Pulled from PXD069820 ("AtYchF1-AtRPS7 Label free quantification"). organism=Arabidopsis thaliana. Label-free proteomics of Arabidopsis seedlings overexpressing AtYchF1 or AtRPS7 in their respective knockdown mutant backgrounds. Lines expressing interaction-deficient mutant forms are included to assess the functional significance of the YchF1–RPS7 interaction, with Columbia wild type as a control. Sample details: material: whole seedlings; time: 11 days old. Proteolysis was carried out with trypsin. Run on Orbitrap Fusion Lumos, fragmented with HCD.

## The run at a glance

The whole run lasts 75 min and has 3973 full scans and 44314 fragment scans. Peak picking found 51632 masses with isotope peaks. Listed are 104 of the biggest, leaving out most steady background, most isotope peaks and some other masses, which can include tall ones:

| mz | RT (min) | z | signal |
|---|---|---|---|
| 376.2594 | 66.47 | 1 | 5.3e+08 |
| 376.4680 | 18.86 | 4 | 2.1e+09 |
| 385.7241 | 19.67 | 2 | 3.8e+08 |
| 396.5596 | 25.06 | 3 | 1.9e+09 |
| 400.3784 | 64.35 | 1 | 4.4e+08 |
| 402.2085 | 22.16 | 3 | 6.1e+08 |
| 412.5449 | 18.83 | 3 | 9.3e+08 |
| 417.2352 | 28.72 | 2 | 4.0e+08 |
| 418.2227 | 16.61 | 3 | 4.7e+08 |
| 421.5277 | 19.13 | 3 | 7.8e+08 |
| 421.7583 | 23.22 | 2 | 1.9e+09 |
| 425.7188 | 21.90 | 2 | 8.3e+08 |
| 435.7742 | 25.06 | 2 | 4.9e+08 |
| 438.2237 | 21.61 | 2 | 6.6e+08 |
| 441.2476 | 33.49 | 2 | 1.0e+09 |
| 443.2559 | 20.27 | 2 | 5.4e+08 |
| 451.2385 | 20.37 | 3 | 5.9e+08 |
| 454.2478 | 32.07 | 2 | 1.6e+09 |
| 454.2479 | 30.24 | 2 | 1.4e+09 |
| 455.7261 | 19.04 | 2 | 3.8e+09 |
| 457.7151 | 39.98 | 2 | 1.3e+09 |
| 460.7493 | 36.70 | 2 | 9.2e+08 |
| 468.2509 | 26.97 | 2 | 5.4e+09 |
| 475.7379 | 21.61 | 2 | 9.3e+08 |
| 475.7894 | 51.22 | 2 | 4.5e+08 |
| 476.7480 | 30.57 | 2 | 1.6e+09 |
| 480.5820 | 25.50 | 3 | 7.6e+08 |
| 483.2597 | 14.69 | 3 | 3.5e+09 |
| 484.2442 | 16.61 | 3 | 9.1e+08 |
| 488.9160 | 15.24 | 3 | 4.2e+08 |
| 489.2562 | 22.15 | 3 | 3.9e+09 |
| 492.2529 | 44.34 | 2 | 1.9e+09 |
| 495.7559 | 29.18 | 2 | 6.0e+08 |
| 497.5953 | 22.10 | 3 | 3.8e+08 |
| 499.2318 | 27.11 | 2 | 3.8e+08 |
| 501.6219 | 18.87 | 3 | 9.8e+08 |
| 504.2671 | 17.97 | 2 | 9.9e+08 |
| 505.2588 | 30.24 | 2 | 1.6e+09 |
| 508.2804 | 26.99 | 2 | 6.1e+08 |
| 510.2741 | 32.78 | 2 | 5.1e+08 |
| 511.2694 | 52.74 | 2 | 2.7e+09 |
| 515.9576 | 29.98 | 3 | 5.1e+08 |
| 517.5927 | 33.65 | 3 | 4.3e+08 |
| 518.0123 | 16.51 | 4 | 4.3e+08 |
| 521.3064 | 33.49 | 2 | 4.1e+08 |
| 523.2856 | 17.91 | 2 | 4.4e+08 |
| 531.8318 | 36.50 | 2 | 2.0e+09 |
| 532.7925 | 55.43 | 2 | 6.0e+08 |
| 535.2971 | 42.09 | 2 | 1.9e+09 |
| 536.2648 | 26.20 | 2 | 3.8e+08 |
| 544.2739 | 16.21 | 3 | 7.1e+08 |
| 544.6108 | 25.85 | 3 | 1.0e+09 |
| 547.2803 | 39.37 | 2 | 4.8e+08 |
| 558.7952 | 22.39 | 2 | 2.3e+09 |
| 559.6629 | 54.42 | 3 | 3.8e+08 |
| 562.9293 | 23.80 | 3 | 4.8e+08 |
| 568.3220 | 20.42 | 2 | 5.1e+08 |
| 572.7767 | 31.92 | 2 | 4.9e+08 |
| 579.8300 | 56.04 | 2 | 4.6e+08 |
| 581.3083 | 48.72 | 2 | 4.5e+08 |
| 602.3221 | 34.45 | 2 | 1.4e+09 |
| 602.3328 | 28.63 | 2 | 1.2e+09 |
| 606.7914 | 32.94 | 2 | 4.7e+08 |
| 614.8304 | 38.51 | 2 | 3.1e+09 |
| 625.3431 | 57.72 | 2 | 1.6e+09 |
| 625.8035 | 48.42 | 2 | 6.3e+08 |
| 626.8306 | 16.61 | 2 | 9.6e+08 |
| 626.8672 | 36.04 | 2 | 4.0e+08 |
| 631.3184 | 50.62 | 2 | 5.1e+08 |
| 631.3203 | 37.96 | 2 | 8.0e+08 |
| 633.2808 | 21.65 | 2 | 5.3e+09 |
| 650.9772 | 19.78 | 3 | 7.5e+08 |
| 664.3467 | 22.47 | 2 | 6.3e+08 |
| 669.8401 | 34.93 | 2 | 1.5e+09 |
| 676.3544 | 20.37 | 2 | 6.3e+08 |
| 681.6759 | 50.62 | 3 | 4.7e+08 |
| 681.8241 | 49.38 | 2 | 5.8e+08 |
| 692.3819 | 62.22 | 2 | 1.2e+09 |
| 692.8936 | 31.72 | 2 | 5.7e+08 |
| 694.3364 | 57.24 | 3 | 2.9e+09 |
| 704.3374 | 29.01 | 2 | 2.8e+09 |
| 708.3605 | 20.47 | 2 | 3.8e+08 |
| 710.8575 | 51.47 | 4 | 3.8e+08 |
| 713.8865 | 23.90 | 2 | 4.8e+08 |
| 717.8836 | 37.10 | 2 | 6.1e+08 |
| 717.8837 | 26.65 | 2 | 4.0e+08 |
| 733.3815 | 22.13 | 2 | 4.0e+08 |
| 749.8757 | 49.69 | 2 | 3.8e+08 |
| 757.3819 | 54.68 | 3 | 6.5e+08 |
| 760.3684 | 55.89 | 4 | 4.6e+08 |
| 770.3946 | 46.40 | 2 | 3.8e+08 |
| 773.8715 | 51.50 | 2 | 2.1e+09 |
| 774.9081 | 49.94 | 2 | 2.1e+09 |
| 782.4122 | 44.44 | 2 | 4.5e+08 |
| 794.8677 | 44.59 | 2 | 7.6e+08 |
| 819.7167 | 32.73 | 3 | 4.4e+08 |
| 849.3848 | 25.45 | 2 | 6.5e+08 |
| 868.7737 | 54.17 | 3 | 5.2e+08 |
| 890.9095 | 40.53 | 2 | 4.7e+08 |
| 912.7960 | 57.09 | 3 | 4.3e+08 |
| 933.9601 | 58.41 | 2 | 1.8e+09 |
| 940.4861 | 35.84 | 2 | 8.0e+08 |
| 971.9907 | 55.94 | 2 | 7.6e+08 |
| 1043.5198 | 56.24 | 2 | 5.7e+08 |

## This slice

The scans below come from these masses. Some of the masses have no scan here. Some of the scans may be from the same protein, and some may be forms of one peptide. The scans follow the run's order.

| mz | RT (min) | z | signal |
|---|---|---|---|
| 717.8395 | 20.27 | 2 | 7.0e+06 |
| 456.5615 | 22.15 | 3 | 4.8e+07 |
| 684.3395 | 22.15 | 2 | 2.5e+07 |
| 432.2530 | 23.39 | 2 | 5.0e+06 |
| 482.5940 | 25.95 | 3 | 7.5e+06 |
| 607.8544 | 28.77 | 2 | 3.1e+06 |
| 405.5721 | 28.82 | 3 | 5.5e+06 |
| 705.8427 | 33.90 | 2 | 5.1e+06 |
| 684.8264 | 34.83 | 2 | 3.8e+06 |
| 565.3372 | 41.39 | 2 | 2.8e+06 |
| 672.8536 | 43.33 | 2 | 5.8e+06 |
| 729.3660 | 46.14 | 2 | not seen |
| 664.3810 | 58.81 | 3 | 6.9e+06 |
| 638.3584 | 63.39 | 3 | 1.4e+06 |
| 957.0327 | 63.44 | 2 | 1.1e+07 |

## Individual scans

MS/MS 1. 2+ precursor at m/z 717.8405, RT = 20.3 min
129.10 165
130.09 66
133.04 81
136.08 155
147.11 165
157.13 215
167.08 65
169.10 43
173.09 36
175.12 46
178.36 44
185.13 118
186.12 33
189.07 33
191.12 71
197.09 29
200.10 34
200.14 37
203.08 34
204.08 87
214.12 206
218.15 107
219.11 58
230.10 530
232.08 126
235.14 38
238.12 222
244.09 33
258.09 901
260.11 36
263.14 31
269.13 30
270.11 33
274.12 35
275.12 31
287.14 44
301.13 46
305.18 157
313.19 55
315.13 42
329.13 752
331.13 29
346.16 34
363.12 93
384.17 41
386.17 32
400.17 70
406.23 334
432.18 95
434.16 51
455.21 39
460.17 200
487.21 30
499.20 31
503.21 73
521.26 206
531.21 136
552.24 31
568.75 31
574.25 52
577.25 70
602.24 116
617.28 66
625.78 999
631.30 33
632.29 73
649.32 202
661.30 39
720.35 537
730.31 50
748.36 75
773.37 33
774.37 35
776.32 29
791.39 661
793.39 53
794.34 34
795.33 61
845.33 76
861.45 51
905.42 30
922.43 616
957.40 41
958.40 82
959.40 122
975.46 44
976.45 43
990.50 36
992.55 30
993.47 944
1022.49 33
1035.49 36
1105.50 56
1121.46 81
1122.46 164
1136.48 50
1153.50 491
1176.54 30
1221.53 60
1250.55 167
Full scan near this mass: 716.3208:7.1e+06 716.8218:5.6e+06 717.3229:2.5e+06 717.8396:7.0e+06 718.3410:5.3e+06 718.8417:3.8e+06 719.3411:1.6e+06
Match: LAPC[Carbamidomethyl]AMAAQDTSAK 0.99
From: AT5G05960 protein (At5g05960, Q9FI90)
Fragment matches: y1 = 147.11, y2 = 218.15, y3 = 305.18, y4 = 406.23, y5 = 521.26, y6 = 649.32, y7 = 720.35, y8 = 791.39, y9 = 922.43, y10 = 993.47, y11 = 1153.50, y11^2 = 577.25, y12 = 1250.55, y12^2 = 625.78, y13^2 = 661.30, b2 = 185.13, y1-H2O = 129.10, y1-NH3 = 130.09, y2-H2O = 200.14, y6-H2O = 631.30, y6-NH3 = 632.29, y8-NH3 = 774.37, y10-H2O = 975.46, y10-NH3 = 976.45, y11-NH3 = 1136.48, a2 = 157.13, int. AP = 169.10, int. AQ = 200.10, int. AM = 203.08, int. C[Carbamidomethyl]A-CO = 204.08, int. PC[Carbamidomethyl]-CO = 230.10, int. C[Carbamidomethyl]A = 232.08, int. QD = 244.09, int. PC[Carbamidomethyl] = 258.09, int. AMA = 274.12, int. AQD = 315.13, int. APC[Carbamidomethyl] = 329.13, int. C[Carbamidomethyl]AM = 363.12, int. AAQD = 386.17, int. APC[Carbamidomethyl]A = 400.17, int. C[Carbamidomethyl]AMA = 434.16, int. PC[Carbamidomethyl]AM = 460.17, int. PC[Carbamidomethyl]AMA = 531.21, int. PC[Carbamidomethyl]AMAA = 602.24, immonium C(cam) = 133.04

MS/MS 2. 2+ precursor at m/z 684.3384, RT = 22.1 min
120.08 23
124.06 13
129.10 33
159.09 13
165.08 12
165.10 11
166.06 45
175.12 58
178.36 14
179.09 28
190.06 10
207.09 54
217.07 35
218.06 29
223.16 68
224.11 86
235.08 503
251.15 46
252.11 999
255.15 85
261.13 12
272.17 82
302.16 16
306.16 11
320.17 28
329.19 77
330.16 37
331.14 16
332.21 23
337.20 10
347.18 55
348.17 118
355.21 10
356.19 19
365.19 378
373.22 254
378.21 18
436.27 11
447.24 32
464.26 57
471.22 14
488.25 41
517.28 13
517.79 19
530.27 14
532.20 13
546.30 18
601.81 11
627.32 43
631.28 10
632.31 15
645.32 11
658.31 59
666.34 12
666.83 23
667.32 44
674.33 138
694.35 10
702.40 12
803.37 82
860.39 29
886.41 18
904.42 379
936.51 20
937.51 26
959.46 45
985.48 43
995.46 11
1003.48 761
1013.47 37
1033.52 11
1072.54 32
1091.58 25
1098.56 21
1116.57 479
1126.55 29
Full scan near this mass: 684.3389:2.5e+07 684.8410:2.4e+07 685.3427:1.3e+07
Match: NHIVTEWDTPR 0.99
From: Glycolate oxidase 2 (GLO2, Q9LRS0)
Fragment matches: y1 = 175.12, y2 = 272.17, y3 = 373.22, y4 = 488.25, y5 = 674.33, y6 = 803.37, y7 = 904.42, y8 = 1003.48, y9 = 1116.57, y10^2 = 627.32, b2 = 252.11, b3 = 365.19, b4 = 464.26, b6 = 694.35, b8 = 995.46, y2-NH3 = 255.15, y3-H2O = 355.21, y3-NH3 = 356.19, y4-NH3 = 471.22, y7-H2O = 886.41, y8-H2O = 985.48, y9-H2O = 1098.56, b2-NH3 = 235.08, b3-H2O = 347.18, b3-NH3 = 348.17, b4-NH3 = 447.24, a2 = 224.11, a3 = 337.20, a4 = 436.27, int. HI-CO = 223.16, int. HI = 251.15, int. TEWD = 532.20, immonium W = 159.09

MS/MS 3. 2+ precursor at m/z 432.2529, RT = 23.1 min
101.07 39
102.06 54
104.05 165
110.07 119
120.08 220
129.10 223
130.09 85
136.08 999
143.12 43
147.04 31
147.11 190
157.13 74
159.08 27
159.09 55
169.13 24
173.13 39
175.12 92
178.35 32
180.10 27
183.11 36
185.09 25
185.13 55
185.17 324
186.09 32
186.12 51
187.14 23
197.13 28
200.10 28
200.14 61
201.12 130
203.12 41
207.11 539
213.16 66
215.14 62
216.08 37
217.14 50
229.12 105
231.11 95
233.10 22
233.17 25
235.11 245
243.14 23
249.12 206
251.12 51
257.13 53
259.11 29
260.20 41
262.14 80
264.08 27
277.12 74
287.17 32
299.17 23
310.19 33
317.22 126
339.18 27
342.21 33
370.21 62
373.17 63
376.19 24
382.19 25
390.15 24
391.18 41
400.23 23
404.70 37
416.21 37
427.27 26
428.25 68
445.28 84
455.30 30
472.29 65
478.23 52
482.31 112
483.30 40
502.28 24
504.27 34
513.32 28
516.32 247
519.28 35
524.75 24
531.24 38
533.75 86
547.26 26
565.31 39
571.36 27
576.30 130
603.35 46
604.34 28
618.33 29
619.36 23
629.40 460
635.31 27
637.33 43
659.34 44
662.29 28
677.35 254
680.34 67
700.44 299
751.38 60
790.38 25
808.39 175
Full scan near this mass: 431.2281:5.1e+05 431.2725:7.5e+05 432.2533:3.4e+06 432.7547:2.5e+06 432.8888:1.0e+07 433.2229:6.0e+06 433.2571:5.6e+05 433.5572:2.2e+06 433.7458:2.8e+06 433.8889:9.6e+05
Match: YALEVLR 0.95
From: Protein SPIRRIG (SPI, F4HZB2)
Fragment matches: y1 = 175.12, y4 = 516.32, y5 = 629.40, y6 = 700.44, b2 = 235.11, b5 = 576.30, y6-NH3^2 = 342.21, a2 = 207.11, immonium E = 102.06, immonium Y = 136.08
Likely interfering peptide: LVEFMTGKEDK (3+, m/z 432.89): y1 = 147.11, b2 = 213.16, y2 = 262.14, y3 = 391.18, y4 = 519.28, y6 = 677.35, y7 = 808.39

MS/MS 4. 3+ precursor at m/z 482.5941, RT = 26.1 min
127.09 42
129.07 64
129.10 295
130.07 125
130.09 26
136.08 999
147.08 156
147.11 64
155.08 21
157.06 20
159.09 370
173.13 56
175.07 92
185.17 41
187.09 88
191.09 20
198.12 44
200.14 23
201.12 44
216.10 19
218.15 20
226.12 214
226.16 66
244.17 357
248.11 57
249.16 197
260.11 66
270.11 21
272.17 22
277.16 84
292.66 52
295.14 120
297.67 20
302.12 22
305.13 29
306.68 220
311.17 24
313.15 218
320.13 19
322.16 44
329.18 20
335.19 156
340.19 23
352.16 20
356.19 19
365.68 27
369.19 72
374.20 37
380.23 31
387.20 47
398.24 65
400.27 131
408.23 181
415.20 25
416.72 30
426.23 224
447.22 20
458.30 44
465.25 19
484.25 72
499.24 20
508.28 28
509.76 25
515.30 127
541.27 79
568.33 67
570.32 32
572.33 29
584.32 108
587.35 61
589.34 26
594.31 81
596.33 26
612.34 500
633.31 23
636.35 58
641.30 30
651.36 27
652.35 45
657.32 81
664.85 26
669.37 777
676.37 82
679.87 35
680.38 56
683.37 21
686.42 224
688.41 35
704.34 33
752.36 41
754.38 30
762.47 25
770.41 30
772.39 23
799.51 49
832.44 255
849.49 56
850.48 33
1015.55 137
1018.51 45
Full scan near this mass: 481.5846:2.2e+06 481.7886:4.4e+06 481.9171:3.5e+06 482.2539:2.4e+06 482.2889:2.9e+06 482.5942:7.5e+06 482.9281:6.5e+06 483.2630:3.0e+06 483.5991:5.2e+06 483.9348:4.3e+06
Match: SSGAKPEISMTIPK 0.90
From: AT5G05960 protein (At5g05960, Q9FI90)
Fragment matches: y1 = 147.11, y2 = 244.17, y4 = 458.30, y5 = 589.34, y6 = 676.37, y9 = 1015.55, y9^2 = 508.28, y10^2 = 572.33, y12^2 = 636.35, y13^2 = 679.87, b2 = 175.07, b7 = 657.32, b8 = 770.41, y1-H2O = 129.10, y1-NH3 = 130.09, y2-H2O = 226.16, b2-H2O = 157.06, a2 = 147.08

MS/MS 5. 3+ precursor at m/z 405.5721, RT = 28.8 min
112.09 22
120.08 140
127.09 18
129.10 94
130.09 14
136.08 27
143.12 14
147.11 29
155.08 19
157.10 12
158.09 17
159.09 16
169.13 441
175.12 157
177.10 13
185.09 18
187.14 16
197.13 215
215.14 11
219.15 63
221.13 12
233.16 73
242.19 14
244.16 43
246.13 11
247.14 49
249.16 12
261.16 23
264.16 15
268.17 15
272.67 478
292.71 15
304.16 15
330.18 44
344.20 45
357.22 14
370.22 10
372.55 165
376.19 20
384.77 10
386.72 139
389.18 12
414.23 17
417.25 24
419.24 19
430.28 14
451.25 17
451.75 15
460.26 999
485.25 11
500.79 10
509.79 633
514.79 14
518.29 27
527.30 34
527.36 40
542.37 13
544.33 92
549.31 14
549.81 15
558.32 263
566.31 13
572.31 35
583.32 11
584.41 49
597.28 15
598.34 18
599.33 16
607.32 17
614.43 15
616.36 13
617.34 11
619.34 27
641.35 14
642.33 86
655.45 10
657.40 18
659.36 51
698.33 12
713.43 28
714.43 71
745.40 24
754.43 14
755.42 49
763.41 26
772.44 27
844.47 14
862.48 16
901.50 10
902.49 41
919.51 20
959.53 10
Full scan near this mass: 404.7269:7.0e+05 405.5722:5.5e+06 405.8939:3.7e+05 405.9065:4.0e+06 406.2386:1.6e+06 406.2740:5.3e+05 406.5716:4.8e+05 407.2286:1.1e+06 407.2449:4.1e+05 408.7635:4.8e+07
Match: VPVFLDGGVRR 0.99
From: Glycolate oxidase 2 (GLO2, Q9LRS0)
Fragment matches: y1 = 175.12, y5 = 544.33, y5^2 = 272.67, y6 = 659.36, y6^2 = 330.18, y7 = 772.44, y7^2 = 386.72, y8 = 919.51, y8^2 = 460.26, y9^2 = 509.79, y10^2 = 558.32, y10^3 = 372.55, b2 = 197.13, y1-NH3 = 158.09, y5-NH3 = 527.30, y5-NH3^2 = 264.16, y6-H2O = 641.35, y6-NH3 = 642.33, y7-H2O = 754.43, y7-NH3 = 755.42, y8-H2O = 901.50, y8-NH3 = 902.49, y8-H2O^2 = 451.25, y8-NH3^2 = 451.75, y9-H2O^2 = 500.79, y10-H2O^2 = 549.31, y10-NH3^2 = 549.81, a2 = 169.13, int. GV-CO = 129.10, int. GV = 157.10, int. VF-CO = 219.15, int. FL-CO = 233.16, int. VF = 247.14, int. FL = 261.16, int. PVF = 344.20, int. GGVR = 370.22, int. FLD = 376.19, int. PVFLD = 572.31, immonium R-NH3 = 112.09, immonium F = 120.08

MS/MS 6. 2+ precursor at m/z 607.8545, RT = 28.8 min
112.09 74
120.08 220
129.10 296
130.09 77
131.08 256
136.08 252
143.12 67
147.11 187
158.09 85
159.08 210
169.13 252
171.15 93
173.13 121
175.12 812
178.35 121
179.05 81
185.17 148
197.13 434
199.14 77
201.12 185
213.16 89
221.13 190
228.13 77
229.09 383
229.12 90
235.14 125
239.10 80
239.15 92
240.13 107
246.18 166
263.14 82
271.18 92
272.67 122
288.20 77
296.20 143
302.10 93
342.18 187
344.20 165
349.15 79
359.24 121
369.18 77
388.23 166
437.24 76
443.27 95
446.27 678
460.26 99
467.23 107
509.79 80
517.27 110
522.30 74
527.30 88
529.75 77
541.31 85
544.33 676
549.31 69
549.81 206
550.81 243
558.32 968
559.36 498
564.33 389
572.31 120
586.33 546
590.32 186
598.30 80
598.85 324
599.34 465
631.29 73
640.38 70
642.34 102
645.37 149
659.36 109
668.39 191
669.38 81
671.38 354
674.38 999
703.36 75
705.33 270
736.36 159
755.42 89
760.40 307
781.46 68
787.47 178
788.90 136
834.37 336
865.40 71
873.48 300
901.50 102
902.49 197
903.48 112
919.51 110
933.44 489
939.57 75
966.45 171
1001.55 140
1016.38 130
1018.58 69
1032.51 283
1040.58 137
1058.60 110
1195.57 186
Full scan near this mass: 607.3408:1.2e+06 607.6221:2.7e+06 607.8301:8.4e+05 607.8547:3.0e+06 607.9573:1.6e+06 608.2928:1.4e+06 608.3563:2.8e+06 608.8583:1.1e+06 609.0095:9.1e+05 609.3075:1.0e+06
Same neutral mass as scan 5, in a different charge state and at about the same time. Shared peaks include scan 5's y1, y5, y5^2, y6, y8, y8^2, y9^2 and y10^2.
Match: VPVFLDGGVRR 0.99
From: Glycolate oxidase 2 (GLO2, Q9LRS0)
Fragment matches: y1 = 175.12, y5 = 544.33, y5^2 = 272.67, y6 = 659.36, y8 = 919.51, y8^2 = 460.26, y9 = 1018.58, y9^2 = 509.79, y10^2 = 558.32, b2 = 197.13, b3 = 296.20, b4 = 443.27, b6 = 671.38, b10 = 1040.58, y1-NH3 = 158.09, y5-NH3 = 527.30, y6-NH3 = 642.34, y7-NH3 = 755.42, y8-H2O = 901.50, y8-NH3 = 902.49, y9-NH3 = 1001.55, y10-H2O^2 = 549.31, y10-NH3^2 = 549.81, a2 = 169.13, parent-H2O^2 = 598.85, parent-NH3^2 = 599.34, int. PVF = 344.20, int. PVFLD = 572.31, immonium R-NH3 = 112.09, immonium F = 120.08

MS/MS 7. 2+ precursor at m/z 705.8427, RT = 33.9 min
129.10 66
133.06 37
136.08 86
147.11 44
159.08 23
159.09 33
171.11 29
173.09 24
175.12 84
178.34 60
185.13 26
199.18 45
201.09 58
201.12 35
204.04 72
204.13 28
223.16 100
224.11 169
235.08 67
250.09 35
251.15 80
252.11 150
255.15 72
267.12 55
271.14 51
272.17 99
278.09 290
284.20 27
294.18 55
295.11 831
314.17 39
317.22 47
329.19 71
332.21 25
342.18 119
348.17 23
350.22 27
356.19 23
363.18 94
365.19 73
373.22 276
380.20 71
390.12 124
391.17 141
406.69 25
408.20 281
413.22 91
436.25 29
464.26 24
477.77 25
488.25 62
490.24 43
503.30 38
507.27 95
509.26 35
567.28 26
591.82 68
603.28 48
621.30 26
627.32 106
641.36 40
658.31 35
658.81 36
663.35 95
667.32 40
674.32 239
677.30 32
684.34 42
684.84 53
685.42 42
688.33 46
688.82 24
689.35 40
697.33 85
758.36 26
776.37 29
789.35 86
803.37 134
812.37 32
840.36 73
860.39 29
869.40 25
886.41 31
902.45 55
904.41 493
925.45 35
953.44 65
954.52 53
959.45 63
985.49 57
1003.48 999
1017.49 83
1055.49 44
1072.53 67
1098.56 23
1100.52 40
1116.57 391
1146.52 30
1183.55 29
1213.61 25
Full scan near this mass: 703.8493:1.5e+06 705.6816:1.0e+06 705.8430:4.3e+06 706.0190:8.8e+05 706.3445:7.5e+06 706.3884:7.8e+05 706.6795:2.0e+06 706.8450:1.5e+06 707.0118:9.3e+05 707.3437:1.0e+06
Compared with scan 2, this peptide measures about 43.01 Da heavier. The peaks in common include that scan's y3, y4, y5, y6, y7, y8, y9 and y10^2. Shifted by that mass: scan 2's b2 to 295.11, b3 to 408.20, b4 to 507.27.
Match: [Carbamyl]-NHIVTEWDTPR 0.85; none of these 0.15
From: Glycolate oxidase 2 (GLO2, Q9LRS0)
Fragment matches: y1 = 175.12, y2 = 272.17, y3 = 373.22, y4 = 488.25, y5 = 674.32, y6 = 803.37, y7 = 904.41, y8 = 1003.48, y9 = 1116.57, y10^2 = 627.32, b2 = 295.11, b3 = 408.20, b4 = 507.27, y2-NH3 = 255.15, y3-NH3 = 356.19, y7-H2O = 886.41, y9-H2O = 1098.56, b2-NH3 = 278.09, b3-NH3 = 391.17, b4-NH3 = 490.24, a2 = 267.12, a3 = 380.20, parent-NH3^2 = 697.33, int. VT = 201.12, int. HI-CO = 223.16, int. HI = 251.15, int. HIV = 350.22, immonium W = 159.09

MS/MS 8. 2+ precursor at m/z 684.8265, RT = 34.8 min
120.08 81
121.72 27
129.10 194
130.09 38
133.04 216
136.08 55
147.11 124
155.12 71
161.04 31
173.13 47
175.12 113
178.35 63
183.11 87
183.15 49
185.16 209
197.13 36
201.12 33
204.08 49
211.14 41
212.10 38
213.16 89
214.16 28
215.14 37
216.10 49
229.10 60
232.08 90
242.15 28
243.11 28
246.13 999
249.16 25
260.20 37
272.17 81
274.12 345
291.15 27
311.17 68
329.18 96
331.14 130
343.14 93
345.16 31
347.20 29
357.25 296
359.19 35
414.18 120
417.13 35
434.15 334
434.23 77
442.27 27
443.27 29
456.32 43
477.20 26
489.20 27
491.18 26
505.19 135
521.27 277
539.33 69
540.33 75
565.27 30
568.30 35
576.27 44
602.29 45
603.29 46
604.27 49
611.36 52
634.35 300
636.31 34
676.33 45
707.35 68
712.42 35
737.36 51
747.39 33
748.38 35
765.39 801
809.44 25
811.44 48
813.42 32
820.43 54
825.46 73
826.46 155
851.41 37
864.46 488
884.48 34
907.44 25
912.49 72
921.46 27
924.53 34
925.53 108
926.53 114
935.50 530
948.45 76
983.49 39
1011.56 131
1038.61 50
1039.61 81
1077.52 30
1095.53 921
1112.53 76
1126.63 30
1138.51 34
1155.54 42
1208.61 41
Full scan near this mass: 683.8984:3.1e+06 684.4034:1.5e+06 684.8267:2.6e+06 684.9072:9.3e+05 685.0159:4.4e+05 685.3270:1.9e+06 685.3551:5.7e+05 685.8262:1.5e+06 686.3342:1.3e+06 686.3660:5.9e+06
Match: C[Carbamidomethyl]LC[Carbamidomethyl]AVMLSSTAR 0.99
From: AT5G05960 protein (At5g05960, Q9FI90)
Fragment matches: y1 = 175.12, y3 = 347.20, y4 = 434.23, y5 = 521.27, y6 = 634.35, y7 = 765.39, y8 = 864.46, y9 = 935.50, y10 = 1095.53, y11 = 1208.61, b2 = 274.12, b3 = 434.15, b4 = 505.19, y7-H2O = 747.39, y10-H2O = 1077.52, a1 = 133.04, a2 = 246.13, a4 = 477.20, int. C[Carbamidomethyl]A-CO = 204.08, int. C[Carbamidomethyl]A = 232.08, int. C[Carbamidomethyl]AV = 331.14, int. LC[Carbamidomethyl]A = 345.16
Likely interfering peptide: ISQLVNTAPGIPR (2+, m/z 683.40): b2 = 201.12, y2 = 272.17, b3 = 329.18, b4 = 442.27, y5 = 539.33, y8 = 825.46, y9 = 924.53

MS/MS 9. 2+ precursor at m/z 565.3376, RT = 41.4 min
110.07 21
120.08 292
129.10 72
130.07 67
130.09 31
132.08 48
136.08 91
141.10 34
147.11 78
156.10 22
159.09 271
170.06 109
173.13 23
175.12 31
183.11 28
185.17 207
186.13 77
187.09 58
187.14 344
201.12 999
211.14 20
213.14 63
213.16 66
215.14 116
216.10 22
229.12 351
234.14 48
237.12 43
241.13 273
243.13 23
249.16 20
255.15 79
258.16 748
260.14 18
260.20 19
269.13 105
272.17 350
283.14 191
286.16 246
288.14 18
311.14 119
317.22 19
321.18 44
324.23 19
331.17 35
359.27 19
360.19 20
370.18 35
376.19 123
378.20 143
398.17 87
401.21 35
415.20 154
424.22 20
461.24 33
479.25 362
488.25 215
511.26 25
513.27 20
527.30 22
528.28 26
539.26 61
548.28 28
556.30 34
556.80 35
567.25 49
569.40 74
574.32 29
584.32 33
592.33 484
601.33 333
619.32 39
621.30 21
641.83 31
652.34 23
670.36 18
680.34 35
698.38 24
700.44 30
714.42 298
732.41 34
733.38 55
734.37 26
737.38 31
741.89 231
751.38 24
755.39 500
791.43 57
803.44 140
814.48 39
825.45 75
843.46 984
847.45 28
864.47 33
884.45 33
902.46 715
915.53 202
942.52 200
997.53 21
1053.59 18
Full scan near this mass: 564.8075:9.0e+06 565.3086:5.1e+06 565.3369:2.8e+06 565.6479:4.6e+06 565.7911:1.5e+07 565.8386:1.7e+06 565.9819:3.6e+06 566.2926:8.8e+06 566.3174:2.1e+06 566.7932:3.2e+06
Match: TITNMPILVK 0.70; none of these 0.30
From: Glycolate oxidase 2 (GLO2, Q9LRS0), if the peptide is right
Fragment matches: y1 = 147.11, y3 = 359.27, y5 = 569.40, y6 = 700.44, y7 = 814.48, y8 = 915.53, b2 = 215.14, y1-H2O = 129.10, y1-NH3 = 130.09, a2 = 187.14

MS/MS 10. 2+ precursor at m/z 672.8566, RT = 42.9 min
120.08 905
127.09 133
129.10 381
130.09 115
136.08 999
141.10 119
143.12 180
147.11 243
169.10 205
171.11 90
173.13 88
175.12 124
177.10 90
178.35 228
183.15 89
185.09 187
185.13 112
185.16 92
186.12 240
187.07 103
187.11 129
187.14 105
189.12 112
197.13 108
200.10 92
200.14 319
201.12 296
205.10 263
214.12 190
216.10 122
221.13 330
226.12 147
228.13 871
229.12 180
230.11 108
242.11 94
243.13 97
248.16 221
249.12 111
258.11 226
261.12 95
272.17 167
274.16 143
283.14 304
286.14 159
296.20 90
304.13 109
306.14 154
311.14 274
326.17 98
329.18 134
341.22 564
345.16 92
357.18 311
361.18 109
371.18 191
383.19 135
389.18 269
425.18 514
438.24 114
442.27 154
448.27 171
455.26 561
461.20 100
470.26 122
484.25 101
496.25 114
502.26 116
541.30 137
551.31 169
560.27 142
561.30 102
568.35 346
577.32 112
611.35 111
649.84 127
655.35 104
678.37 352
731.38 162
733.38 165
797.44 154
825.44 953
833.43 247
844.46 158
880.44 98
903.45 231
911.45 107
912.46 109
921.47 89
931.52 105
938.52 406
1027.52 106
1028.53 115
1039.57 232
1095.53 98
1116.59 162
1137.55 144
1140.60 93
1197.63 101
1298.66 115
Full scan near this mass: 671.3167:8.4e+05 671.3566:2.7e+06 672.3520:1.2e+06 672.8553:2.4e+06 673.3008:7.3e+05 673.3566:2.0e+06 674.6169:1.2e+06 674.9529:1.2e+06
Match: FGTTIFTETVTK 0.99
From: Thioredoxin reductase 1, mitochondrial (NTR1, Q39243)
Fragment matches: y1 = 147.11, y2 = 248.16, y4 = 448.27, y5 = 577.32, y6 = 678.37, y7 = 825.44, y8 = 938.52, y9 = 1039.57, y11 = 1197.63, b2 = 205.10, b3 = 306.14, y1-H2O = 129.10, y1-NH3 = 130.09, b4-H2O = 389.18, b5-H2O = 502.26, a2 = 177.10, immonium F = 120.08

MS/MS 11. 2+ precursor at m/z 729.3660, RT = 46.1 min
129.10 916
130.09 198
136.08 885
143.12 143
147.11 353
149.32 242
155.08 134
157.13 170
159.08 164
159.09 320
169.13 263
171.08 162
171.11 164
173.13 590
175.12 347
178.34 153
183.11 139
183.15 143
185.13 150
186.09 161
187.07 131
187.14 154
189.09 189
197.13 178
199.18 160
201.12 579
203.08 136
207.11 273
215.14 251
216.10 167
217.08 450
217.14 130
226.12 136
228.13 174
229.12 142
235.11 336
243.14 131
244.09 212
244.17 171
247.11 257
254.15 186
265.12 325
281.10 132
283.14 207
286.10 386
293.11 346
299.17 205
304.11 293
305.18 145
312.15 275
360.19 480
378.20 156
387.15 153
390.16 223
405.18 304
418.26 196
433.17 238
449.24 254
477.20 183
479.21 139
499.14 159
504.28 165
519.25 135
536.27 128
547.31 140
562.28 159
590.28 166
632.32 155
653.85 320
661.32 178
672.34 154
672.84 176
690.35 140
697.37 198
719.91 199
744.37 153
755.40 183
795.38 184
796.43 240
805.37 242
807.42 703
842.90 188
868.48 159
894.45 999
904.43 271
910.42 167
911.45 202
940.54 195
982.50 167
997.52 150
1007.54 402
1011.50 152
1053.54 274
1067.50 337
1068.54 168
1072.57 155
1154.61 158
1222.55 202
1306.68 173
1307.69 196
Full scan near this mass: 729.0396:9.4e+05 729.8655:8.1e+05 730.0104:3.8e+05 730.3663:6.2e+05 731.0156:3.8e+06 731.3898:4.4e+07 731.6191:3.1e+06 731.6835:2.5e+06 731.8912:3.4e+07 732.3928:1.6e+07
Match: TDSFLSPYEIASK 0.99
From: Indole glucosinolate O-methyltransferase 1 (IGMT1, Q9LPU5)
Fragment matches: y1 = 147.11, y3 = 305.18, y4 = 418.26, y5 = 547.31, y7 = 807.42, y8 = 894.45, y9 = 1007.54, y9^2 = 504.28, y10 = 1154.61, b2 = 217.08, b3 = 304.11, y1-H2O = 129.10, y1-NH3 = 130.09, b3-H2O = 286.10, b4-H2O = 433.17, a2 = 189.09, int. PYE = 390.16, int. SPYE = 477.20, int. PYEIAS = 661.32, immonium Y = 136.08

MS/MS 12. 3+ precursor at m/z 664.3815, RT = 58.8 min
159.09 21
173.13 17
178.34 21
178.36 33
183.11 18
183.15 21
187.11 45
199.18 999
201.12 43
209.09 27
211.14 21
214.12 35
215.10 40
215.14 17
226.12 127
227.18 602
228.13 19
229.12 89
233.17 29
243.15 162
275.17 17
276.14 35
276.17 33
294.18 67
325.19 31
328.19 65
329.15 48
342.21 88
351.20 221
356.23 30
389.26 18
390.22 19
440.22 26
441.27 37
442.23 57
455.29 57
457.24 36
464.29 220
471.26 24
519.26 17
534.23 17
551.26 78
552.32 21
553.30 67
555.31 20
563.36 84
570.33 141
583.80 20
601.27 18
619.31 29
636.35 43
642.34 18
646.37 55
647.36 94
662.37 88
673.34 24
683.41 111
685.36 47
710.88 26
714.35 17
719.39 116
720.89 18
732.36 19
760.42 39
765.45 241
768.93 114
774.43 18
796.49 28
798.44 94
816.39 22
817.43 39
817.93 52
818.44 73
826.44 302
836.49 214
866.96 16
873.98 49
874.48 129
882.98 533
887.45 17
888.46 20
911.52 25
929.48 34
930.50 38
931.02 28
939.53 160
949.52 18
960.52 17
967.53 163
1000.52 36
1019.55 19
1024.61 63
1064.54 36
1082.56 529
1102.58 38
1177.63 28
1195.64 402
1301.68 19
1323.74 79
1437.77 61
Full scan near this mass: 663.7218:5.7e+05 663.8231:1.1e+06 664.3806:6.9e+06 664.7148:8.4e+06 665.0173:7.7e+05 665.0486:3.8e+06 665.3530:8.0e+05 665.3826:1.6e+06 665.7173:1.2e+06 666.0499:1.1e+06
Match: ILIDVNKIDMATTVLGFK 0.99
From: Glycolate oxidase 2 (GLO2, Q9LRS0)
Fragment matches: y2 = 294.18, y3 = 351.20, y4 = 464.29, y5 = 563.36, y7 = 765.45, y8 = 836.49, y9 = 967.53, y10 = 1082.56, y11 = 1195.64, y12 = 1323.74, y12^2 = 662.37, y13 = 1437.77, y13^2 = 719.39, y14^2 = 768.93, y15^2 = 826.44, y16^2 = 882.98, y17^2 = 939.53, b2 = 227.18, b7 = 796.49, b9 = 1024.61, y2-H2O = 276.17, y9-H2O = 949.52, y10-H2O = 1064.54, y11-H2O = 1177.63, y13-NH3^2 = 710.88, y14-NH3^2 = 760.42, y15-H2O^2 = 817.43, y15-NH3^2 = 817.93, y16-H2O^2 = 873.98, y16-NH3^2 = 874.48, y17-NH3^2 = 931.02, a2 = 199.18, int. TV-CO = 173.13, int. TV-H2O = 183.11, int. DV-CO = 187.11, int. TV = 201.12, int. VN = 214.12, int. DV = 215.10, int. ID = 229.12, int. NK = 243.15, int. IDV = 328.19, int. DVN = 329.15, int. NKI = 356.23, int. LIDV = 441.27, int. IDVN = 442.23, int. DVNK = 457.24, int. NKID = 471.26, y15-NH3^2 isotope = 818.44

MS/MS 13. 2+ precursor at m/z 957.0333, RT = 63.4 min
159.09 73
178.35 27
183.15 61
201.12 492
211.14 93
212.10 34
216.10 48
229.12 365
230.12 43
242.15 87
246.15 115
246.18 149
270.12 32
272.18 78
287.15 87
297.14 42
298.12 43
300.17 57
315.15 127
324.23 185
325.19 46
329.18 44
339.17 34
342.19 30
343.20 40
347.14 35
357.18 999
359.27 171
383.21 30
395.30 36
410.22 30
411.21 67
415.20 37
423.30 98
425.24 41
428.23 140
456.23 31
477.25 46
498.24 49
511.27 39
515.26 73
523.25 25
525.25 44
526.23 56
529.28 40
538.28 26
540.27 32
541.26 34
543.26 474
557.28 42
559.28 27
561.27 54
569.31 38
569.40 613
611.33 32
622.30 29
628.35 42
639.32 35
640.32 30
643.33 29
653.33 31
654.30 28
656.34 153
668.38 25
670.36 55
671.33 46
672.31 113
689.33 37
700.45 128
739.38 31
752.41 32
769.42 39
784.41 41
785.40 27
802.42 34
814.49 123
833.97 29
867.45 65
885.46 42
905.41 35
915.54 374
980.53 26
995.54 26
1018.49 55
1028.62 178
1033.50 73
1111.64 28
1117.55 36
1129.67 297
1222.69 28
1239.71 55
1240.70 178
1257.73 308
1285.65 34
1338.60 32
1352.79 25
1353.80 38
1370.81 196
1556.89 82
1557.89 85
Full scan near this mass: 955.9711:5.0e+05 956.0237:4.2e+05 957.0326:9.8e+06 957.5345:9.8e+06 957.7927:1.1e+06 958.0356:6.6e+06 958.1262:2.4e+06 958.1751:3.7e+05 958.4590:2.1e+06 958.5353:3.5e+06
Match: DIQWLQTITNMPILVK 0.99
From: Glycolate oxidase 2 (GLO2, Q9LRS0)
Fragment matches: y2 = 246.18, y3 = 359.27, y5 = 569.40, y6 = 700.45, y7 = 814.49, y8 = 915.54, y9 = 1028.62, y10 = 1129.67, y11 = 1257.73, y12 = 1370.81, y13 = 1556.89, b2 = 229.12, b3 = 357.18, b4 = 543.26, b5 = 656.34, b6 = 784.41, b7 = 885.46, y11-H2O = 1239.71, y11-NH3 = 1240.70, y12-NH3 = 1353.80, y14-H2O^2 = 833.97, b3-H2O = 339.17, b4-H2O = 525.25, b4-NH3 = 526.23, b7-H2O = 867.45, b8-H2O = 980.53, a2 = 201.12, a3 = 329.18, a4 = 515.26, a5 = 628.35, int. PI-CO = 183.15, int. PI = 211.14, int. TN = 216.10, int. IQ = 242.15, int. WL-CO = 272.18, int. QW-CO = 287.15, int. WL = 300.17, int. QW = 315.15, int. PIL = 324.23, int. LQT-H2O = 325.19, int. MPI = 342.19, int. LQT = 343.20, int. TNM = 347.14, int. PILV = 423.30, int. IQW = 428.23, int. NMPI = 456.23, int. WLQT = 529.28, immonium W = 159.09, y13 isotope = 1557.89

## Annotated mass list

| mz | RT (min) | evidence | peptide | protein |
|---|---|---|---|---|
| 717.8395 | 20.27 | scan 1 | LAPC[Carbamidomethyl]AMAAQDTSAK | AT5G05960 protein (Q9FI90) |
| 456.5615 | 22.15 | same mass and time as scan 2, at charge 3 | NHIVTEWDTPR | GLO2 |
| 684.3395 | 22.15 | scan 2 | NHIVTEWDTPR | GLO2 |
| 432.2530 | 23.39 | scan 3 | YALEVLR | SPI |
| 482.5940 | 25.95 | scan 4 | SSGAKPEISMTIPK | AT5G05960 protein (Q9FI90) |
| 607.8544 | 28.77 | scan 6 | VPVFLDGGVRR | GLO2 |
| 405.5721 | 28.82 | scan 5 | VPVFLDGGVRR | GLO2 |
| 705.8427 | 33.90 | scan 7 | [Carbamyl]-NHIVTEWDTPR | GLO2 |
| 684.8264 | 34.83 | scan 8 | C[Carbamidomethyl]LC[Carbamidomethyl]AVMLSSTAR | AT5G05960 protein (Q9FI90) |
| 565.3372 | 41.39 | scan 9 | TITNMPILVK (uncertain) | GLO2, if the peptide is right |
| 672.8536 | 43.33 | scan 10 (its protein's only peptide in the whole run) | FGTTIFTETVTK | NTR1 (rests on one peptide) |
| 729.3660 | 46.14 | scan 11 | TDSFLSPYEIASK | IGMT1 |
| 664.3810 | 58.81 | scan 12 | ILIDVNKIDMATTVLGFK | GLO2 |
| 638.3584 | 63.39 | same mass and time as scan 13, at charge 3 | DIQWLQTITNMPILVK | GLO2 |
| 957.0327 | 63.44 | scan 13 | DIQWLQTITNMPILVK | GLO2 |

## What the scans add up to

- Scans 1, 4 and 8: 3 peptides of AT5G05960 protein (At5g05960, Q9FI90). These scans cover residues 41-54 and 72-97 of its 174 residues.
- Scans 2, 5, 6, 7, 12 and 13: 4 peptides of Glycolate oxidase 2 (GLO2, Q9LRS0). These scans cover residues 51-68, 215-230, 280-290 and 352-362 of its 367 residues. Scan 9 may belong here too.